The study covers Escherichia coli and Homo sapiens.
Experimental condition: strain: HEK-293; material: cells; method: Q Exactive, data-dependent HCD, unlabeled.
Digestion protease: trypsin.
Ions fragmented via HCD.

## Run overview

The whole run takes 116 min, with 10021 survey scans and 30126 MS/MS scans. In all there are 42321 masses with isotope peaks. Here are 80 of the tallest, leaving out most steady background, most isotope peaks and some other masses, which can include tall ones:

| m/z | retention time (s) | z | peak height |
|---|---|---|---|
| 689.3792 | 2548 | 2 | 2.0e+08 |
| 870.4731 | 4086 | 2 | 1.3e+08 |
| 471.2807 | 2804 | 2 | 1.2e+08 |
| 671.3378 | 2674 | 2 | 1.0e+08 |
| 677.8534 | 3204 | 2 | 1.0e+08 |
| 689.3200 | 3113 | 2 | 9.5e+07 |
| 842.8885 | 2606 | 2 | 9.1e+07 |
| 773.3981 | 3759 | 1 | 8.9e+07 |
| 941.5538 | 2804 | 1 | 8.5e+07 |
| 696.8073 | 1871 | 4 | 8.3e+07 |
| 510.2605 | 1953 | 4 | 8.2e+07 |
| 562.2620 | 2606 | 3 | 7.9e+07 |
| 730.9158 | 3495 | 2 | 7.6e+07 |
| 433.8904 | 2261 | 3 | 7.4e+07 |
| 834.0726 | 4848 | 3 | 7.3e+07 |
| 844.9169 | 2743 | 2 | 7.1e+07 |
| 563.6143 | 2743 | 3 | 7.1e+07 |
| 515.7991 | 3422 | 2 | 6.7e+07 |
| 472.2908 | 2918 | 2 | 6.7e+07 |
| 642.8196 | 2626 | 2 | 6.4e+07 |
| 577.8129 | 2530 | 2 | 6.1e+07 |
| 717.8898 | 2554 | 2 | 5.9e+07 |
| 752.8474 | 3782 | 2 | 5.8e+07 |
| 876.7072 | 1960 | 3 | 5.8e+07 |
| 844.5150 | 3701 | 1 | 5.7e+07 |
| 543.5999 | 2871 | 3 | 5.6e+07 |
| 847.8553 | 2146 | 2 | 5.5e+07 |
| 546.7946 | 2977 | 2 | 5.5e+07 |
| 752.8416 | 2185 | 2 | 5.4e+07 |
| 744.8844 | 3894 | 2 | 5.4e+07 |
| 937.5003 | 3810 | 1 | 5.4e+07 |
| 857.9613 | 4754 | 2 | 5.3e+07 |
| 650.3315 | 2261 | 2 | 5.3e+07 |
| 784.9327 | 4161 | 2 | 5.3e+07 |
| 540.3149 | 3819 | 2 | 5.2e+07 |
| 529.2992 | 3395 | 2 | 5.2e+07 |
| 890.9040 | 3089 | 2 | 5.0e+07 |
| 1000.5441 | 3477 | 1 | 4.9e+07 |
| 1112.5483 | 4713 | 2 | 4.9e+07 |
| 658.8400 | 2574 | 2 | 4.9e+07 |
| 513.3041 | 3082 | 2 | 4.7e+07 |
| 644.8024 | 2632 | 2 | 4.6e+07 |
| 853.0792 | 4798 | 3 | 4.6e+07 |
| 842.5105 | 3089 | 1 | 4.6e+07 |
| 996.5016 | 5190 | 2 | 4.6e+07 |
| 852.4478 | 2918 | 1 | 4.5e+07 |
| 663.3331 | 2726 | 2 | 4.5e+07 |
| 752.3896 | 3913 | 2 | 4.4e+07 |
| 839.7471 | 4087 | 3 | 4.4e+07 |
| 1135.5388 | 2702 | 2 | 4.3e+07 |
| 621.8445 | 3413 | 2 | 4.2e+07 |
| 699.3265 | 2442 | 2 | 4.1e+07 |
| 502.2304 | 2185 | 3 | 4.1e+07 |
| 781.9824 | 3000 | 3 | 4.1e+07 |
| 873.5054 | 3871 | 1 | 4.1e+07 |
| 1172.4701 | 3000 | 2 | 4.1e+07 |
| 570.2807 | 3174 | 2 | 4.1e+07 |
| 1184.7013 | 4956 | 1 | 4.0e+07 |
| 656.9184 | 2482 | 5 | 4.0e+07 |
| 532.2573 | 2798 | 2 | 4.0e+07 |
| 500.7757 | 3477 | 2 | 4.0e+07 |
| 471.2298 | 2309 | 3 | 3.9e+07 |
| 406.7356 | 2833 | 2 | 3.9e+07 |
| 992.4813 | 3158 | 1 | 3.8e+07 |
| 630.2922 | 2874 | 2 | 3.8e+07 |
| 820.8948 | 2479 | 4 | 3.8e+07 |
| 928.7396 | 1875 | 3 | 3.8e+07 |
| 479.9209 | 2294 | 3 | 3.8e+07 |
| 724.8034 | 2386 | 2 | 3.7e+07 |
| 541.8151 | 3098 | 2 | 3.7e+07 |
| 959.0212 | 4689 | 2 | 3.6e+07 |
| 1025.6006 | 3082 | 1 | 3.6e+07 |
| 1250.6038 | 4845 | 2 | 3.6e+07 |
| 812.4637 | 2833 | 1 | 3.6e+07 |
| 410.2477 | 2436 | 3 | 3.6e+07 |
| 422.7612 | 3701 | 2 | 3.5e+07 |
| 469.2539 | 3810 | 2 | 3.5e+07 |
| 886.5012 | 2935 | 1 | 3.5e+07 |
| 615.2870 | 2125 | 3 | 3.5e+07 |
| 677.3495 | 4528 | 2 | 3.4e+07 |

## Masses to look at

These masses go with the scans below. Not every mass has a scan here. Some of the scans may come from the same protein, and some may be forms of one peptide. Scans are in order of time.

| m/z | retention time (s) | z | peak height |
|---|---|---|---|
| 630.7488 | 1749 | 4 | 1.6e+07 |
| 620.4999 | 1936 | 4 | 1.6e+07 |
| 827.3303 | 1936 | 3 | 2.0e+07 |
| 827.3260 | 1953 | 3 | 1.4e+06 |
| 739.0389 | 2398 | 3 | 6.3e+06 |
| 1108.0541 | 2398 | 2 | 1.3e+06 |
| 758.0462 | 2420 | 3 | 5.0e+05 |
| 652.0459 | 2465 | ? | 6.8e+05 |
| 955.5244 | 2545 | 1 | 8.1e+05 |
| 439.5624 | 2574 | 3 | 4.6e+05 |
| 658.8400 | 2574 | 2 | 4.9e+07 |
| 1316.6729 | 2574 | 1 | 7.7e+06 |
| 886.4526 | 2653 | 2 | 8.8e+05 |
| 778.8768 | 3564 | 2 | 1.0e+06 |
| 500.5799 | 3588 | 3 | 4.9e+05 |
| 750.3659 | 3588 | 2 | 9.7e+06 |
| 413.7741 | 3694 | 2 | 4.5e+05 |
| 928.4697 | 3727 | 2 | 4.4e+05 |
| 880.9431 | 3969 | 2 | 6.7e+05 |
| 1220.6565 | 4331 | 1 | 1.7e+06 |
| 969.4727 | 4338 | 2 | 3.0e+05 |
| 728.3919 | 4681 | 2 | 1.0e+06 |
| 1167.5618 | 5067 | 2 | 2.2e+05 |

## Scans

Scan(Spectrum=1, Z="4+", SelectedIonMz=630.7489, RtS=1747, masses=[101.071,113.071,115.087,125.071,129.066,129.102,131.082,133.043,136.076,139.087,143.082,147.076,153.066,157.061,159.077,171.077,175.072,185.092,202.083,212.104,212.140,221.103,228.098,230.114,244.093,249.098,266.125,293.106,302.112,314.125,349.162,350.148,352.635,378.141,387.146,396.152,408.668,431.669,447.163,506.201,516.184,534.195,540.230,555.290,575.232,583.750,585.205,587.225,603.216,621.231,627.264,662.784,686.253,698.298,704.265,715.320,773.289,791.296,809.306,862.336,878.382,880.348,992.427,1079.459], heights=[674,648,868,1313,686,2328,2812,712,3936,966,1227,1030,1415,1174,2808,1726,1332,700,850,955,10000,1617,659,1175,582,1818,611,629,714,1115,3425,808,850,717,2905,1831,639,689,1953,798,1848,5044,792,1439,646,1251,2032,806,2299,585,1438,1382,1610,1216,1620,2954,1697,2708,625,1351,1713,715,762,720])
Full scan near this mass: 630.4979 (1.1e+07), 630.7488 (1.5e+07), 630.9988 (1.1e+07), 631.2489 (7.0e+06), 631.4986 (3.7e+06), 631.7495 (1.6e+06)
Hits: unassigned

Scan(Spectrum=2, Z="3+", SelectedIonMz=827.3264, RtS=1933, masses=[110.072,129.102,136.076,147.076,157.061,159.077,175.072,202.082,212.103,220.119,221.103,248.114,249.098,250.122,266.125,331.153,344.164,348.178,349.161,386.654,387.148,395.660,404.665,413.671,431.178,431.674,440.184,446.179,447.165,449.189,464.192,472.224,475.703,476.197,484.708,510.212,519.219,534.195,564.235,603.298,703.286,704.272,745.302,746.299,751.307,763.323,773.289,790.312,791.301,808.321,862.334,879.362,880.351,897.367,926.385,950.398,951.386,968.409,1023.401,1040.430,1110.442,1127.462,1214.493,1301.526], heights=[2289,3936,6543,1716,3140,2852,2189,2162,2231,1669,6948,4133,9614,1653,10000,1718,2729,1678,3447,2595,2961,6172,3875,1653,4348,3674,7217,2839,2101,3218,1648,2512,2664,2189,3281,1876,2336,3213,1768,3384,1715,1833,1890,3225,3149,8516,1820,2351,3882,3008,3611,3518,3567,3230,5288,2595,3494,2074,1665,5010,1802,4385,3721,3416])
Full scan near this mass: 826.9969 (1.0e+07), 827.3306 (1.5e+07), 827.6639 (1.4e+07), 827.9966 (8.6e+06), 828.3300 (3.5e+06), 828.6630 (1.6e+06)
Hits:
- GAESSRSSEESSSDSGSSDSEEER isolated at M+2, 50%
Ions assigned:
1023.401 → b21 2+
746.299 → y6-H2O
745.302 → b8-NH3

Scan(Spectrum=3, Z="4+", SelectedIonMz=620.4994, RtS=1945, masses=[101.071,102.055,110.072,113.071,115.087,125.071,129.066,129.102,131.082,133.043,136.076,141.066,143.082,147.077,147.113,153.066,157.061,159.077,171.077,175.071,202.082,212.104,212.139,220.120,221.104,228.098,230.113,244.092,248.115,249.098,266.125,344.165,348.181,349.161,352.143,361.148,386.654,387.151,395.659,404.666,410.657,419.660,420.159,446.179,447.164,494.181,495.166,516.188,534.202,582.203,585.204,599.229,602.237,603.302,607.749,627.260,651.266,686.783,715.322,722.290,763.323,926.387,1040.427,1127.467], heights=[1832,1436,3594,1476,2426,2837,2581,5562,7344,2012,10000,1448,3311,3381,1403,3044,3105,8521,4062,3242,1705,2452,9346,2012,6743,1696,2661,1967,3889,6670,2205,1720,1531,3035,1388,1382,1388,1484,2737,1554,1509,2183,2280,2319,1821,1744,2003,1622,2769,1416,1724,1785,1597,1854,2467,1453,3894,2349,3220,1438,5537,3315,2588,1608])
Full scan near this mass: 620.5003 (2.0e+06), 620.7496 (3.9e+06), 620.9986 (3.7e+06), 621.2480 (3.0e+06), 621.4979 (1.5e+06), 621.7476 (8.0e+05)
Hits:
- GAESSRSSEESSSDSGSSDSEEER isolated at M+1, 25%
Ions assigned:
599.229 → y11 2+
129.066 → b2
101.071 → a2
230.113 → a3
102.055 → immonium E

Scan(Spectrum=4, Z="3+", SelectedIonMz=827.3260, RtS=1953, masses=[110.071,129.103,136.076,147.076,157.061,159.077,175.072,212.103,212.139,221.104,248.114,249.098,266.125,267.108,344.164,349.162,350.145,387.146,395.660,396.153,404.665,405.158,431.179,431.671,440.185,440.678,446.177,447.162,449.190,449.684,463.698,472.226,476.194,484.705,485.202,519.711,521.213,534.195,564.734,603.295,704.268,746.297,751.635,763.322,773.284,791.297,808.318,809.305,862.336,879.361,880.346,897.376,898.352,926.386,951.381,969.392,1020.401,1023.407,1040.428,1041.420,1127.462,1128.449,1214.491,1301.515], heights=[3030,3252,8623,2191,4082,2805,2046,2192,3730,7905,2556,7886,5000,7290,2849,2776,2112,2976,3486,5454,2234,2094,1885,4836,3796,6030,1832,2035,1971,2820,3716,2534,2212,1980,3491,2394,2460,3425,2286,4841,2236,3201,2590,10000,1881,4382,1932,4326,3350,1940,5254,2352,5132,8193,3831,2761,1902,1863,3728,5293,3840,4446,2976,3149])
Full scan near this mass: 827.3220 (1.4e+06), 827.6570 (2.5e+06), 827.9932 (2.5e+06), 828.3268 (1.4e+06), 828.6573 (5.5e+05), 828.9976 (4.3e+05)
Hits:
- GAESSRSSEESSSDSGSSDSEEER isolated at M+2, 40%
Ions assigned:
746.297 → y6-H2O

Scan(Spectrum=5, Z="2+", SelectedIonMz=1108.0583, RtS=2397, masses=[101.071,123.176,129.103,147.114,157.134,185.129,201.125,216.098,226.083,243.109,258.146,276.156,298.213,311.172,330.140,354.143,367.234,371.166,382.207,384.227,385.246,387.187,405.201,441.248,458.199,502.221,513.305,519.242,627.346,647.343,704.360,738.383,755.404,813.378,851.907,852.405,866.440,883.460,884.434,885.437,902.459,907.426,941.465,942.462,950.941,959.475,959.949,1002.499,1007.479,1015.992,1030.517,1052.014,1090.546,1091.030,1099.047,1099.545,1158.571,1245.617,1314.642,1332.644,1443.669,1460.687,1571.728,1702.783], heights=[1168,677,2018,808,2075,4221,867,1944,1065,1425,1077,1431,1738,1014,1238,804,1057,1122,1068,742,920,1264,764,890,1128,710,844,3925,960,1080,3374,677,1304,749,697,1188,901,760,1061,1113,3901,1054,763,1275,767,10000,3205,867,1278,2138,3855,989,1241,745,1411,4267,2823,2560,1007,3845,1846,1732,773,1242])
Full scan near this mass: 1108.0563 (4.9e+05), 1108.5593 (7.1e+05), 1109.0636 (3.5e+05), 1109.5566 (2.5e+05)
Hits:
- LALSQNQQSSGAAGPTGKNEEK, 99%
Ions assigned:
147.114 → y1
276.156 → y2
405.201 → y3
519.242 → y4
647.343 → y5
704.360 → y6
902.459 → y8
959.475 → y9
1030.517 → y10
1158.571 → y12
1245.617 → y13
1332.644 → y14
1460.687 → y15
1702.783 → y17
851.907 → y17 2+
1015.992 → y20 2+
185.129 → b2
298.213 → b3
385.246 → b4
513.305 → b5
627.346 → b6
755.404 → b7
883.460 → b8
129.103 → y1-H2O
258.146 → y2-H2O
387.187 → y3-H2O
502.221 → y4-NH3
884.434 → y8-H2O
885.437 → y8-NH3
941.465 → y9-H2O
942.462 → y9-NH3
1314.642 → y14-H2O
1443.669 → y15-NH3
1571.728 → y16-NH3
907.426 → y18-NH3 2+
950.941 → y19-NH3 2+
1007.479 → y20-NH3 2+
367.234 → b4-H2O
738.383 → b7-NH3
866.440 → b8-NH3
157.134 → a2
1099.047 → p-H2O 2+
1099.545 → p-NH3 2+
201.125 → int(LS)
216.098 → int(SQ)
243.109 → int(QN)
330.140 → int(SQN)
371.166 → int(QNQ)
384.227 → int(PTGK)
458.199 → int(SQNQ)
101.071 → immonium Q
852.405 → y17 2+ iso1

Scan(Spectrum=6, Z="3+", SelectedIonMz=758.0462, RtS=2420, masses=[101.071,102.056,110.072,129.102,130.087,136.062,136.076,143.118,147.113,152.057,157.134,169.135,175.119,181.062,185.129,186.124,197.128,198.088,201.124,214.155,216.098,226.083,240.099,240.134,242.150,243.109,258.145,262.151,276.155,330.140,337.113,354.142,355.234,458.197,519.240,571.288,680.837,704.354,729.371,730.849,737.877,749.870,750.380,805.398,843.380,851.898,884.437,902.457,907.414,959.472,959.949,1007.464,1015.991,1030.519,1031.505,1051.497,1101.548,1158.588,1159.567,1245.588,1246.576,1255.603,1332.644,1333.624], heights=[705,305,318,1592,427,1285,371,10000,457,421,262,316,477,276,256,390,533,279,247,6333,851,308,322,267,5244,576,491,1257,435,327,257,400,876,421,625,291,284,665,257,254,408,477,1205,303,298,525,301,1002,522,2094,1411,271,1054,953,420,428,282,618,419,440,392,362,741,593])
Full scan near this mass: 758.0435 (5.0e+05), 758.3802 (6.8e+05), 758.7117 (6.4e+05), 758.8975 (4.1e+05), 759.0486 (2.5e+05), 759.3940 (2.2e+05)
Hits: no peptide assigned

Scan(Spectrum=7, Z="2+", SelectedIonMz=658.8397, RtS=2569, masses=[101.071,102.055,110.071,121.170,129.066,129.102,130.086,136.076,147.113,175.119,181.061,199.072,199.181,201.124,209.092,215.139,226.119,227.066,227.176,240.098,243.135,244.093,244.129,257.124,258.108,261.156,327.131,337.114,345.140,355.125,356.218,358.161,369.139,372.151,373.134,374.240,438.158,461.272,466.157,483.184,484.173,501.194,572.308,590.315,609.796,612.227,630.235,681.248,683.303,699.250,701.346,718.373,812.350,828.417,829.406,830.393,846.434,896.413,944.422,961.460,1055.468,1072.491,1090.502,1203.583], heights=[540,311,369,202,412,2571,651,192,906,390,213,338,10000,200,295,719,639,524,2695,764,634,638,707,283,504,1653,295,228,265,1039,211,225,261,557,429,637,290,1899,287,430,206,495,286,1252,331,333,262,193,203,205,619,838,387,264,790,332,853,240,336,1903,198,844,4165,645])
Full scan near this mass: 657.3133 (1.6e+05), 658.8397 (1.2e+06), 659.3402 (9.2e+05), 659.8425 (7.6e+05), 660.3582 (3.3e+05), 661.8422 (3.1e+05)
Hits:
- IIEDQQESLNK, 99%
Ions assigned:
147.113 → y1
261.156 → y2
374.240 → y3
461.272 → y4
590.315 → y5
718.373 → y6
846.434 → y7
961.460 → y8
1090.502 → y9
1203.583 → y10
227.176 → b2
356.218 → b3
129.102 → y1-H2O
130.086 → y1-NH3
244.129 → y2-NH3
572.308 → y5-H2O
701.346 → y6-NH3
828.417 → y7-H2O
829.406 → y7-NH3
1072.491 → y9-H2O
199.181 → a2
201.124 → int(SL)
215.139 → int(IE-CO)
240.098 → int(QE-H2O)
243.135 → int(IE)
244.093 → int(DQ)
257.124 → int(QQ)
258.108 → int(QE)
327.131 → int(QES-H2O)
345.140 → int(QES)
355.125 → int(EDQ-H2O)
358.161 → int(IED)
372.151 → int(DQQ)
373.134 → int(EDQ)
501.194 → int(EDQQ)
101.071 → immonium Q
102.055 → immonium E

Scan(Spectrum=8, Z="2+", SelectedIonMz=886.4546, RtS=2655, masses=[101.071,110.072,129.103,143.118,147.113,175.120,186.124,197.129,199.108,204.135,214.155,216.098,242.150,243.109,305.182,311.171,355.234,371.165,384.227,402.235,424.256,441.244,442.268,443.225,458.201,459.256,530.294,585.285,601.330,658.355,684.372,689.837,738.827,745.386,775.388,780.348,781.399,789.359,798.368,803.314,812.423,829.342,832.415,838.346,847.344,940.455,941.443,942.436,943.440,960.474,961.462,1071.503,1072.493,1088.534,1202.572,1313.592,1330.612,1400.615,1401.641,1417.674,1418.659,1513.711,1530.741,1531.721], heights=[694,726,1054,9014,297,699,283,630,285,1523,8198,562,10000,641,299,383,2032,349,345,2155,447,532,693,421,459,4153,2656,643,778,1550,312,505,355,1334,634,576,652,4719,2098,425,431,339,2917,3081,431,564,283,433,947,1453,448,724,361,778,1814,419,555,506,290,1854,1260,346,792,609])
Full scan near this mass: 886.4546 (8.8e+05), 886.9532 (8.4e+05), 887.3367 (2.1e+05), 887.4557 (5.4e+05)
Relative to scan 5, the neutral mass is about 443.21 Da lighter. Shared peaks include scan 5's y1. Shifted by that mass: scan 5's y5 to 204.135 (y2 here), y8 to 459.256 (y5 here).
Hits:
- (cam)-LALSQNQQSSGAAGPTGK, 70%
Ions assigned:
147.113 → y1
204.135 → y2
305.182 → y3
402.235 → y4
459.256 → y5
530.294 → y6
601.330 → y7
658.355 → y8
745.386 → y9
832.415 → y10
960.474 → y11
1088.534 → y12
1202.572 → y13
1417.674 → y15
1530.741 → y16
242.150 → b2
355.234 → b3
442.268 → b4
684.372 → b6
812.423 → b7
129.103 → y1-H2O
186.124 → y2-H2O
384.227 → y4-H2O
441.244 → y5-H2O
943.440 → y11-NH3
1071.503 → y12-NH3
1513.711 → y16-NH3
424.256 → b4-H2O
143.118 → a1
214.155 → a2
199.108 → int(PT)
216.098 → int(SQ)
243.109 → int(QN)
371.165 → int(QNQ)
443.225 → int(LSQN)
458.201 → int(SQNQ)
101.071 → immonium Q

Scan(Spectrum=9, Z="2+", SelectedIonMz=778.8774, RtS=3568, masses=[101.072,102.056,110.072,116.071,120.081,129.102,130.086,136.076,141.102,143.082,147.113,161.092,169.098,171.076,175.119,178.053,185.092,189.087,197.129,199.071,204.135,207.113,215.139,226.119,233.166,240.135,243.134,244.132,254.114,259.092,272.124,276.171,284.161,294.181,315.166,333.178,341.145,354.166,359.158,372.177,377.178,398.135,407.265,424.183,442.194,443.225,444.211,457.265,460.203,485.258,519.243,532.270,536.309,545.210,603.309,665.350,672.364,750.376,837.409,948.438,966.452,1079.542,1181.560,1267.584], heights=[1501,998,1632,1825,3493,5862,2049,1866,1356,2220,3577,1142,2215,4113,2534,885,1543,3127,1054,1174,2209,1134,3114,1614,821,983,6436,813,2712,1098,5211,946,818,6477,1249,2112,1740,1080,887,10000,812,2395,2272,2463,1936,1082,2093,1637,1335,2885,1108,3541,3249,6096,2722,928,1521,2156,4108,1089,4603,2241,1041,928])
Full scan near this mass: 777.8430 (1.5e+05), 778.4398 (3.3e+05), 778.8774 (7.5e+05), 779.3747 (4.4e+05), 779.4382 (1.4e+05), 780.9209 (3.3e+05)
Hits:
- STTSTIESFAAQE(cam)K, 75%
Ions assigned:
147.113 → y1
333.178 → y2
532.270 → y4
603.309 → y5
750.376 → y6
837.409 → y7
966.452 → y8
1079.542 → y9
189.087 → b2
129.102 → y1-H2O
130.086 → y1-NH3
315.166 → y2-H2O
443.225 → y3-H2O
444.211 → y3-NH3
948.438 → y8-H2O
171.076 → b2-H2O
272.124 → b3-H2O
359.158 → b4-H2O
460.203 → b5-H2O
161.092 → a2
101.072 → immonium Q
102.056 → immonium E
120.081 → immonium F

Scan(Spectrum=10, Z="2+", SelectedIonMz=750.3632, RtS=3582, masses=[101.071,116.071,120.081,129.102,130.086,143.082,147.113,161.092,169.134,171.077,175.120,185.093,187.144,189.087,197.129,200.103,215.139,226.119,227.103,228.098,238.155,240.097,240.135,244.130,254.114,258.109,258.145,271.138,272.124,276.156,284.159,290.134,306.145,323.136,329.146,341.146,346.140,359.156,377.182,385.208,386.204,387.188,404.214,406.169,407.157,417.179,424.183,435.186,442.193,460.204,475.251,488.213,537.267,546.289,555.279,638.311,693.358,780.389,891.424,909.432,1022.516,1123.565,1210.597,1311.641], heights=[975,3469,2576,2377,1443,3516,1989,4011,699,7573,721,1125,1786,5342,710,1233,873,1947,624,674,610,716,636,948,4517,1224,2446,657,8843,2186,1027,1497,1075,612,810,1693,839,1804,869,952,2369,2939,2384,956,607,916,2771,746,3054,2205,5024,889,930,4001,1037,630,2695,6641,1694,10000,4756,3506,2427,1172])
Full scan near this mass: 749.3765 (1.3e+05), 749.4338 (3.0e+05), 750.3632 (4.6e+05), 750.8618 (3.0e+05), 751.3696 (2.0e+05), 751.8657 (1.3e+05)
Hits:
- STTSTIESFAAQEK, 99%
Ions assigned:
147.113 → y1
276.156 → y2
404.214 → y3
475.251 → y4
546.289 → y5
693.358 → y6
780.389 → y7
909.432 → y8
1022.516 → y9
1123.565 → y10
1210.597 → y11
1311.641 → y12
189.087 → b2
290.134 → b3
129.102 → y1-H2O
130.086 → y1-NH3
258.145 → y2-H2O
386.204 → y3-H2O
387.188 → y3-NH3
891.424 → y8-H2O
171.077 → b2-H2O
272.124 → b3-H2O
359.156 → b4-H2O
460.204 → b5-H2O
161.092 → a2
143.082 → int(AA)
187.144 → int(TI-CO)
197.129 → int(TI-H2O)
200.103 → int(AQ)
215.139 → int(TI)
240.097 → int(QE-H2O)
258.109 → int(QE)
271.138 → int(AAQ)
306.145 → int(SFA)
329.146 → int(AQE)
377.182 → int(SFAA)
435.186 → int(ESFA)
101.071 → immonium Q
120.081 → immonium F

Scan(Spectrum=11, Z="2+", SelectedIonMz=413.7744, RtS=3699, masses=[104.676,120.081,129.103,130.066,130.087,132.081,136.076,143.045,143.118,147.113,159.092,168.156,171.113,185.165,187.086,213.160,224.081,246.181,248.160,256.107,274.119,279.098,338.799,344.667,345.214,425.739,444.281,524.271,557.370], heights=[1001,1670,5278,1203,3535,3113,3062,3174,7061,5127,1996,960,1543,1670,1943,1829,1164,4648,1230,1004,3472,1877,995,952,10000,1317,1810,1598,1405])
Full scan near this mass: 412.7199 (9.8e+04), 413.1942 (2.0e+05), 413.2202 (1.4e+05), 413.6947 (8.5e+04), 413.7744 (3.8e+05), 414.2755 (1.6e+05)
Hits:
- GLVLVPTK, 99%
Ions assigned:
147.113 → y1
248.160 → y2
345.214 → y3
444.281 → y4
557.370 → y5
171.113 → b2
129.103 → y1-H2O
130.087 → y1-NH3
143.118 → a2
185.165 → int(LV-CO)
213.160 → int(LV)

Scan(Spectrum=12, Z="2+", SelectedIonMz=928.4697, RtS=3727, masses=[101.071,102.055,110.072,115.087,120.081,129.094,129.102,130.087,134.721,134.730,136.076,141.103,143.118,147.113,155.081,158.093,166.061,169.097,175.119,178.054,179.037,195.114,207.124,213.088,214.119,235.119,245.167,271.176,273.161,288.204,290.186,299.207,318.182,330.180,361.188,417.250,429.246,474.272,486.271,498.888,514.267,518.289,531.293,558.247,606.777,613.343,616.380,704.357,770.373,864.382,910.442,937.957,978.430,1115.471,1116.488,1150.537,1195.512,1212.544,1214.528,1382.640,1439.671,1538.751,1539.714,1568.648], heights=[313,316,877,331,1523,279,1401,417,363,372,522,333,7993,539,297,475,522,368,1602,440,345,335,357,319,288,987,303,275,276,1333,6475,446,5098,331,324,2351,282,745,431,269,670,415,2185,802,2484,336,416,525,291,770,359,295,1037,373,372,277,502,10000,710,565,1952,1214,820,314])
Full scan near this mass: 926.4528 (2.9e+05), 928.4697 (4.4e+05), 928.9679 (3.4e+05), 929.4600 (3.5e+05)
Hits:
- (cam)-IFVGGIPHNC(cam)GETELR, 70%
Ions assigned:
175.119 → y1
288.204 → y2
518.289 → y4
704.357 → y6
864.382 → y7
978.430 → y8
558.247 → y9 2+
1212.544 → y10
606.777 → y10 2+
1382.640 → y12
1538.751 → y14
318.182 → b2
417.250 → b3
474.272 → b4
531.293 → b5
1439.671 → b13
158.093 → y1-NH3
271.176 → y2-NH3
1195.512 → y10-NH3
143.118 → a1
290.186 → a2
207.124 → int(PH-CO)
214.119 → int(VGG)
235.119 → int(PH)
361.188 → int(FVGG)
102.055 → immonium E
110.072 → immonium H
120.081 → immonium F

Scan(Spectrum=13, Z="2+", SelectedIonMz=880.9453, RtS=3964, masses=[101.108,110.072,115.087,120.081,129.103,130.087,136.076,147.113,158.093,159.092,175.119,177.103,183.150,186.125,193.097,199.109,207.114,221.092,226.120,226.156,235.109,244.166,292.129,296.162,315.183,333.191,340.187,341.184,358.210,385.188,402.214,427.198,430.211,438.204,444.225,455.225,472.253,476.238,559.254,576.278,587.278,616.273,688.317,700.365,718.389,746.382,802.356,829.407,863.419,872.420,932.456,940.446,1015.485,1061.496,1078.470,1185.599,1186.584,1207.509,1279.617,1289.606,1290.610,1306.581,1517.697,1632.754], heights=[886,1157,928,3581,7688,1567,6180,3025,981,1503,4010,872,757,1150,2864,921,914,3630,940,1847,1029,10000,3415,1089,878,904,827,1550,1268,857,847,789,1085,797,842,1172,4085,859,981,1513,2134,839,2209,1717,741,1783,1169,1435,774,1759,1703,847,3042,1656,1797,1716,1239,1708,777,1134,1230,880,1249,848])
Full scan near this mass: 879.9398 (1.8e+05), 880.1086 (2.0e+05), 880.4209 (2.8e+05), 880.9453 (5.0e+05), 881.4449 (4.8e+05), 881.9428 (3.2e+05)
Hits:
- KGFNEGLWEIDNNPK, 90%
Ions assigned:
147.113 → y1
244.166 → y2
358.210 → y3
472.253 → y4
587.278 → y5
700.365 → y6
829.407 → y7
1015.485 → y8
1185.599 → y10
1632.754 → y14
186.125 → b2
333.191 → b3
576.278 → b5
746.382 → b7
932.456 → b8
1061.496 → b9
1289.606 → b11
1517.697 → b13
129.103 → y1-H2O
130.087 → y1-NH3
226.156 → y2-H2O
341.184 → y3-NH3
455.225 → y4-NH3
315.183 → b3-H2O
430.211 → b4-NH3
559.254 → b5-NH3
616.273 → b6-NH3
101.108 → a1
718.389 → a7
872.420 → p-NH3 2+
120.081 → immonium F
159.092 → immonium W
1290.610 → b11 iso1

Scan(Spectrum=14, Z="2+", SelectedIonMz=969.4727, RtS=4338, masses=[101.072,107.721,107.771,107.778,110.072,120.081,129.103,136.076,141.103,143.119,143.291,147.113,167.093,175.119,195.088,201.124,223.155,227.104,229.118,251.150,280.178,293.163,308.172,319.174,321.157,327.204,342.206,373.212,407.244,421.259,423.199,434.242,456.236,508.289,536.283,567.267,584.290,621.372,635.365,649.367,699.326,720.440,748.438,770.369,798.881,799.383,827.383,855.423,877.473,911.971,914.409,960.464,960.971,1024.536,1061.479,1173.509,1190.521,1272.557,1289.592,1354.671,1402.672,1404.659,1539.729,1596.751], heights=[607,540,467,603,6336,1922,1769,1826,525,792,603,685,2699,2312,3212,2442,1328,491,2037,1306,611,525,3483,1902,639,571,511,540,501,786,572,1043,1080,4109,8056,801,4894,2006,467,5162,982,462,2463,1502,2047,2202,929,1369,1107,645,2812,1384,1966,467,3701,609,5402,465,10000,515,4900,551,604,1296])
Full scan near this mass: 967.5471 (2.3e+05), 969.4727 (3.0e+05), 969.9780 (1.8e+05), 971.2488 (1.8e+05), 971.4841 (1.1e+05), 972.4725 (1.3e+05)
Hits:
- DLIGHIVEFSQDQHGSR, 99%
Ions assigned:
175.119 → y1
319.174 → y3
456.236 → y4
584.290 → y5
699.326 → y6
827.383 → y7
914.409 → y8
1061.479 → y9
1190.521 → y10
1289.592 → y11
1402.672 → y12
1539.729 → y13
770.369 → y13 2+
1596.751 → y14
798.881 → y14 2+
855.423 → y15 2+
911.971 → y16 2+
229.118 → b2
342.206 → b3
536.283 → b5
649.367 → b6
748.438 → b7
877.473 → b8
1354.671 → b12
567.267 → y5-NH3
1272.557 → y11-NH3
201.124 → a2
508.289 → a5
621.372 → a6
720.440 → a7
960.464 → p-H2O 2+
960.971 → p-NH3 2+
167.093 → int(GH-CO)
195.088 → int(GH)
223.155 → int(HI-CO)
251.150 → int(HI)
308.172 → int(IGH)
421.259 → int(LIGH)
101.072 → immonium Q
110.072 → immonium H
120.081 → immonium F
799.383 → y14 2+ iso1

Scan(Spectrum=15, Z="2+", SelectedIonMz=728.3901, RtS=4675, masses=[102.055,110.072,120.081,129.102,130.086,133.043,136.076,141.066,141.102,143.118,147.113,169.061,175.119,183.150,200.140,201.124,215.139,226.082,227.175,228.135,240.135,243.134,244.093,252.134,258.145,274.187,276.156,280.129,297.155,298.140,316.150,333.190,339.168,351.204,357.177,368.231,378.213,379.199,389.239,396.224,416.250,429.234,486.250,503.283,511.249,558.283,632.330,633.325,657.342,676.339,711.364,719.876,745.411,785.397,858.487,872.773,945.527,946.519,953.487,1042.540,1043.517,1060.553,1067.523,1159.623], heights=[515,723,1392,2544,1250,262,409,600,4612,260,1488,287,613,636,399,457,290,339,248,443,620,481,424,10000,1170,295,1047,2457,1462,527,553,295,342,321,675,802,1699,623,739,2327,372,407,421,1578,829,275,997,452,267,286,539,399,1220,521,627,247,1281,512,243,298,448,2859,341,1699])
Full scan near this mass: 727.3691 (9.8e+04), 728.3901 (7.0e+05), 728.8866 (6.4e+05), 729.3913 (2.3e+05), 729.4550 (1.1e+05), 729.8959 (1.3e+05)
Hits:
- NLAPDEK(cam)RSNVR, 25%
- NLAPDE(cam)KRSNVR, 10%
The peaks do not settle the modification site.
Ions assigned for the leading candidate:
175.119 → y1
274.187 → y2
945.527 → y7
1060.553 → y8
228.135 → b2
396.224 → b4
511.249 → b5
1042.540 → y8-H2O
1043.517 → y8-NH3
378.213 → b4-H2O
379.199 → b4-NH3
632.330 → b11-H2O 2+
200.140 → a2
368.231 → a4
719.876 → p-NH3 2+
102.055 → immonium E

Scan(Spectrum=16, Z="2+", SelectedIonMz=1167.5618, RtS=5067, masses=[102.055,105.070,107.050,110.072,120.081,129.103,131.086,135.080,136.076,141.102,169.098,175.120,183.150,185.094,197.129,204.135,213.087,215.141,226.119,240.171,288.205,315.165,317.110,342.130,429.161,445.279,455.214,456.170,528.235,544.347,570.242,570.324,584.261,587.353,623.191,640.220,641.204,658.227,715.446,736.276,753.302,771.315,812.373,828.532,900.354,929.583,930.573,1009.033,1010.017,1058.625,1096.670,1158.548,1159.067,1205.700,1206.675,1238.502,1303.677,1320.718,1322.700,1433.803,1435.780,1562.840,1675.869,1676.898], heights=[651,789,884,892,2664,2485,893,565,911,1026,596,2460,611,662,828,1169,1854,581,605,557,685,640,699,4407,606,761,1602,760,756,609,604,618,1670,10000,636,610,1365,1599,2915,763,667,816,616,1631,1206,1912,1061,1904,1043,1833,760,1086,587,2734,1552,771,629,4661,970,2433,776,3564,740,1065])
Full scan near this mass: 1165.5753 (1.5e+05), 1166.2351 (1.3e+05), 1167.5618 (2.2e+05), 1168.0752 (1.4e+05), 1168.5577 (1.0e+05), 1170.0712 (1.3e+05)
Hits:
- DSNPDEIEIDFETLKPTTLR isolated at M+1, 90%
Ions assigned:
175.120 → y1
288.205 → y2
587.353 → y5
715.446 → y6
828.532 → y7
929.583 → y8
1058.625 → y9
1205.700 → y10
1320.718 → y11
1433.803 → y12
1562.840 → y13
1009.033 → y17 2+
317.110 → b3
658.227 → b6
771.315 → b7
900.354 → b8
570.324 → y5-NH3
1303.677 → y11-NH3
640.220 → b6-H2O
641.204 → b6-NH3
753.302 → b7-H2O
185.094 → int(PD-CO)
197.129 → int(TL-H2O)
213.087 → int(PD)
215.141 → int(TL)
342.130 → int(PDE)
455.214 → int(PDEI)
456.170 → int(NPDE)
584.261 → int(PDEIE)
102.055 → immonium E
120.081 → immonium F

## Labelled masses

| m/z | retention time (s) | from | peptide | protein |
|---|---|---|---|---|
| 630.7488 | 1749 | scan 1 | unknown | - |
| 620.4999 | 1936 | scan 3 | GAESSRSSEESSSDSGSSDSEEER isolated at M+1 (only a guess) | BRD3, if the peptide is right |
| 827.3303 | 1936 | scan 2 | GAESSRSSEESSSDSGSSDSEEER isolated at M+2 (only a guess) | BRD3, if the peptide is right |
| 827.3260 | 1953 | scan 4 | GAESSRSSEESSSDSGSSDSEEER isolated at M+2 (only a guess) | BRD3, if the peptide is right |
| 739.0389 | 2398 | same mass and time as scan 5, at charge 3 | LALSQNQQSSGAAGPTGKNEEK | LUC7L3 |
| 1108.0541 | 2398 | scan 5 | LALSQNQQSSGAAGPTGKNEEK | LUC7L3 |
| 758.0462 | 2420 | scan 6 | unknown | - |
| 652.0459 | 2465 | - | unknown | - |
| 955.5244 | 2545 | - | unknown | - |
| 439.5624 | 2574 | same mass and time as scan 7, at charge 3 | IIEDQQESLNK | SSB |
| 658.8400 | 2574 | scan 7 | IIEDQQESLNK | SSB |
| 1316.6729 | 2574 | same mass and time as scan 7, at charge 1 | IIEDQQESLNK | SSB |
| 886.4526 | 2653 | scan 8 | (cam)-LALSQNQQSSGAAGPTGK (uncertain) | LUC7L3, if the peptide is right |
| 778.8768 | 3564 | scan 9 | STTSTIESFAAQE(cam)K (uncertain) | LUC7L3, if the peptide is right |
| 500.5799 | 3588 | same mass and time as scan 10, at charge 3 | STTSTIESFAAQEK | LUC7L3 |
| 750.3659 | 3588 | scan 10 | STTSTIESFAAQEK | LUC7L3 |
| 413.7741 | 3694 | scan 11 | GLVLVPTK | DDX56 |
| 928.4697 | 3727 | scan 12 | (cam)-IFVGGIPHNC(cam)GETELR (uncertain) | DAZAP1, if the peptide is right |
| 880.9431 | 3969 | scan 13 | KGFNEGLWEIDNNPK | PSIP1 |
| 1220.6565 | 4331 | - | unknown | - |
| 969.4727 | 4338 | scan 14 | DLIGHIVEFSQDQHGSR | PUM2 |
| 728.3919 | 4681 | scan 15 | NLAPDEK(cam)RSNVR (only a guess) | LUC7L3, if the peptide is right |
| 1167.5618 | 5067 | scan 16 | DSNPDEIEIDFETLKPTTLR isolated at M+1 | BRD3 |

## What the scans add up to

- Scans 5 and 10: 2 peptides of Luc7-like protein 3 (LUC7L3, O95232, Homo sapiens). These scans cover residues 107-128 and 174-187 of its 432 residues. Scans 8, 9 and 15 may belong here too.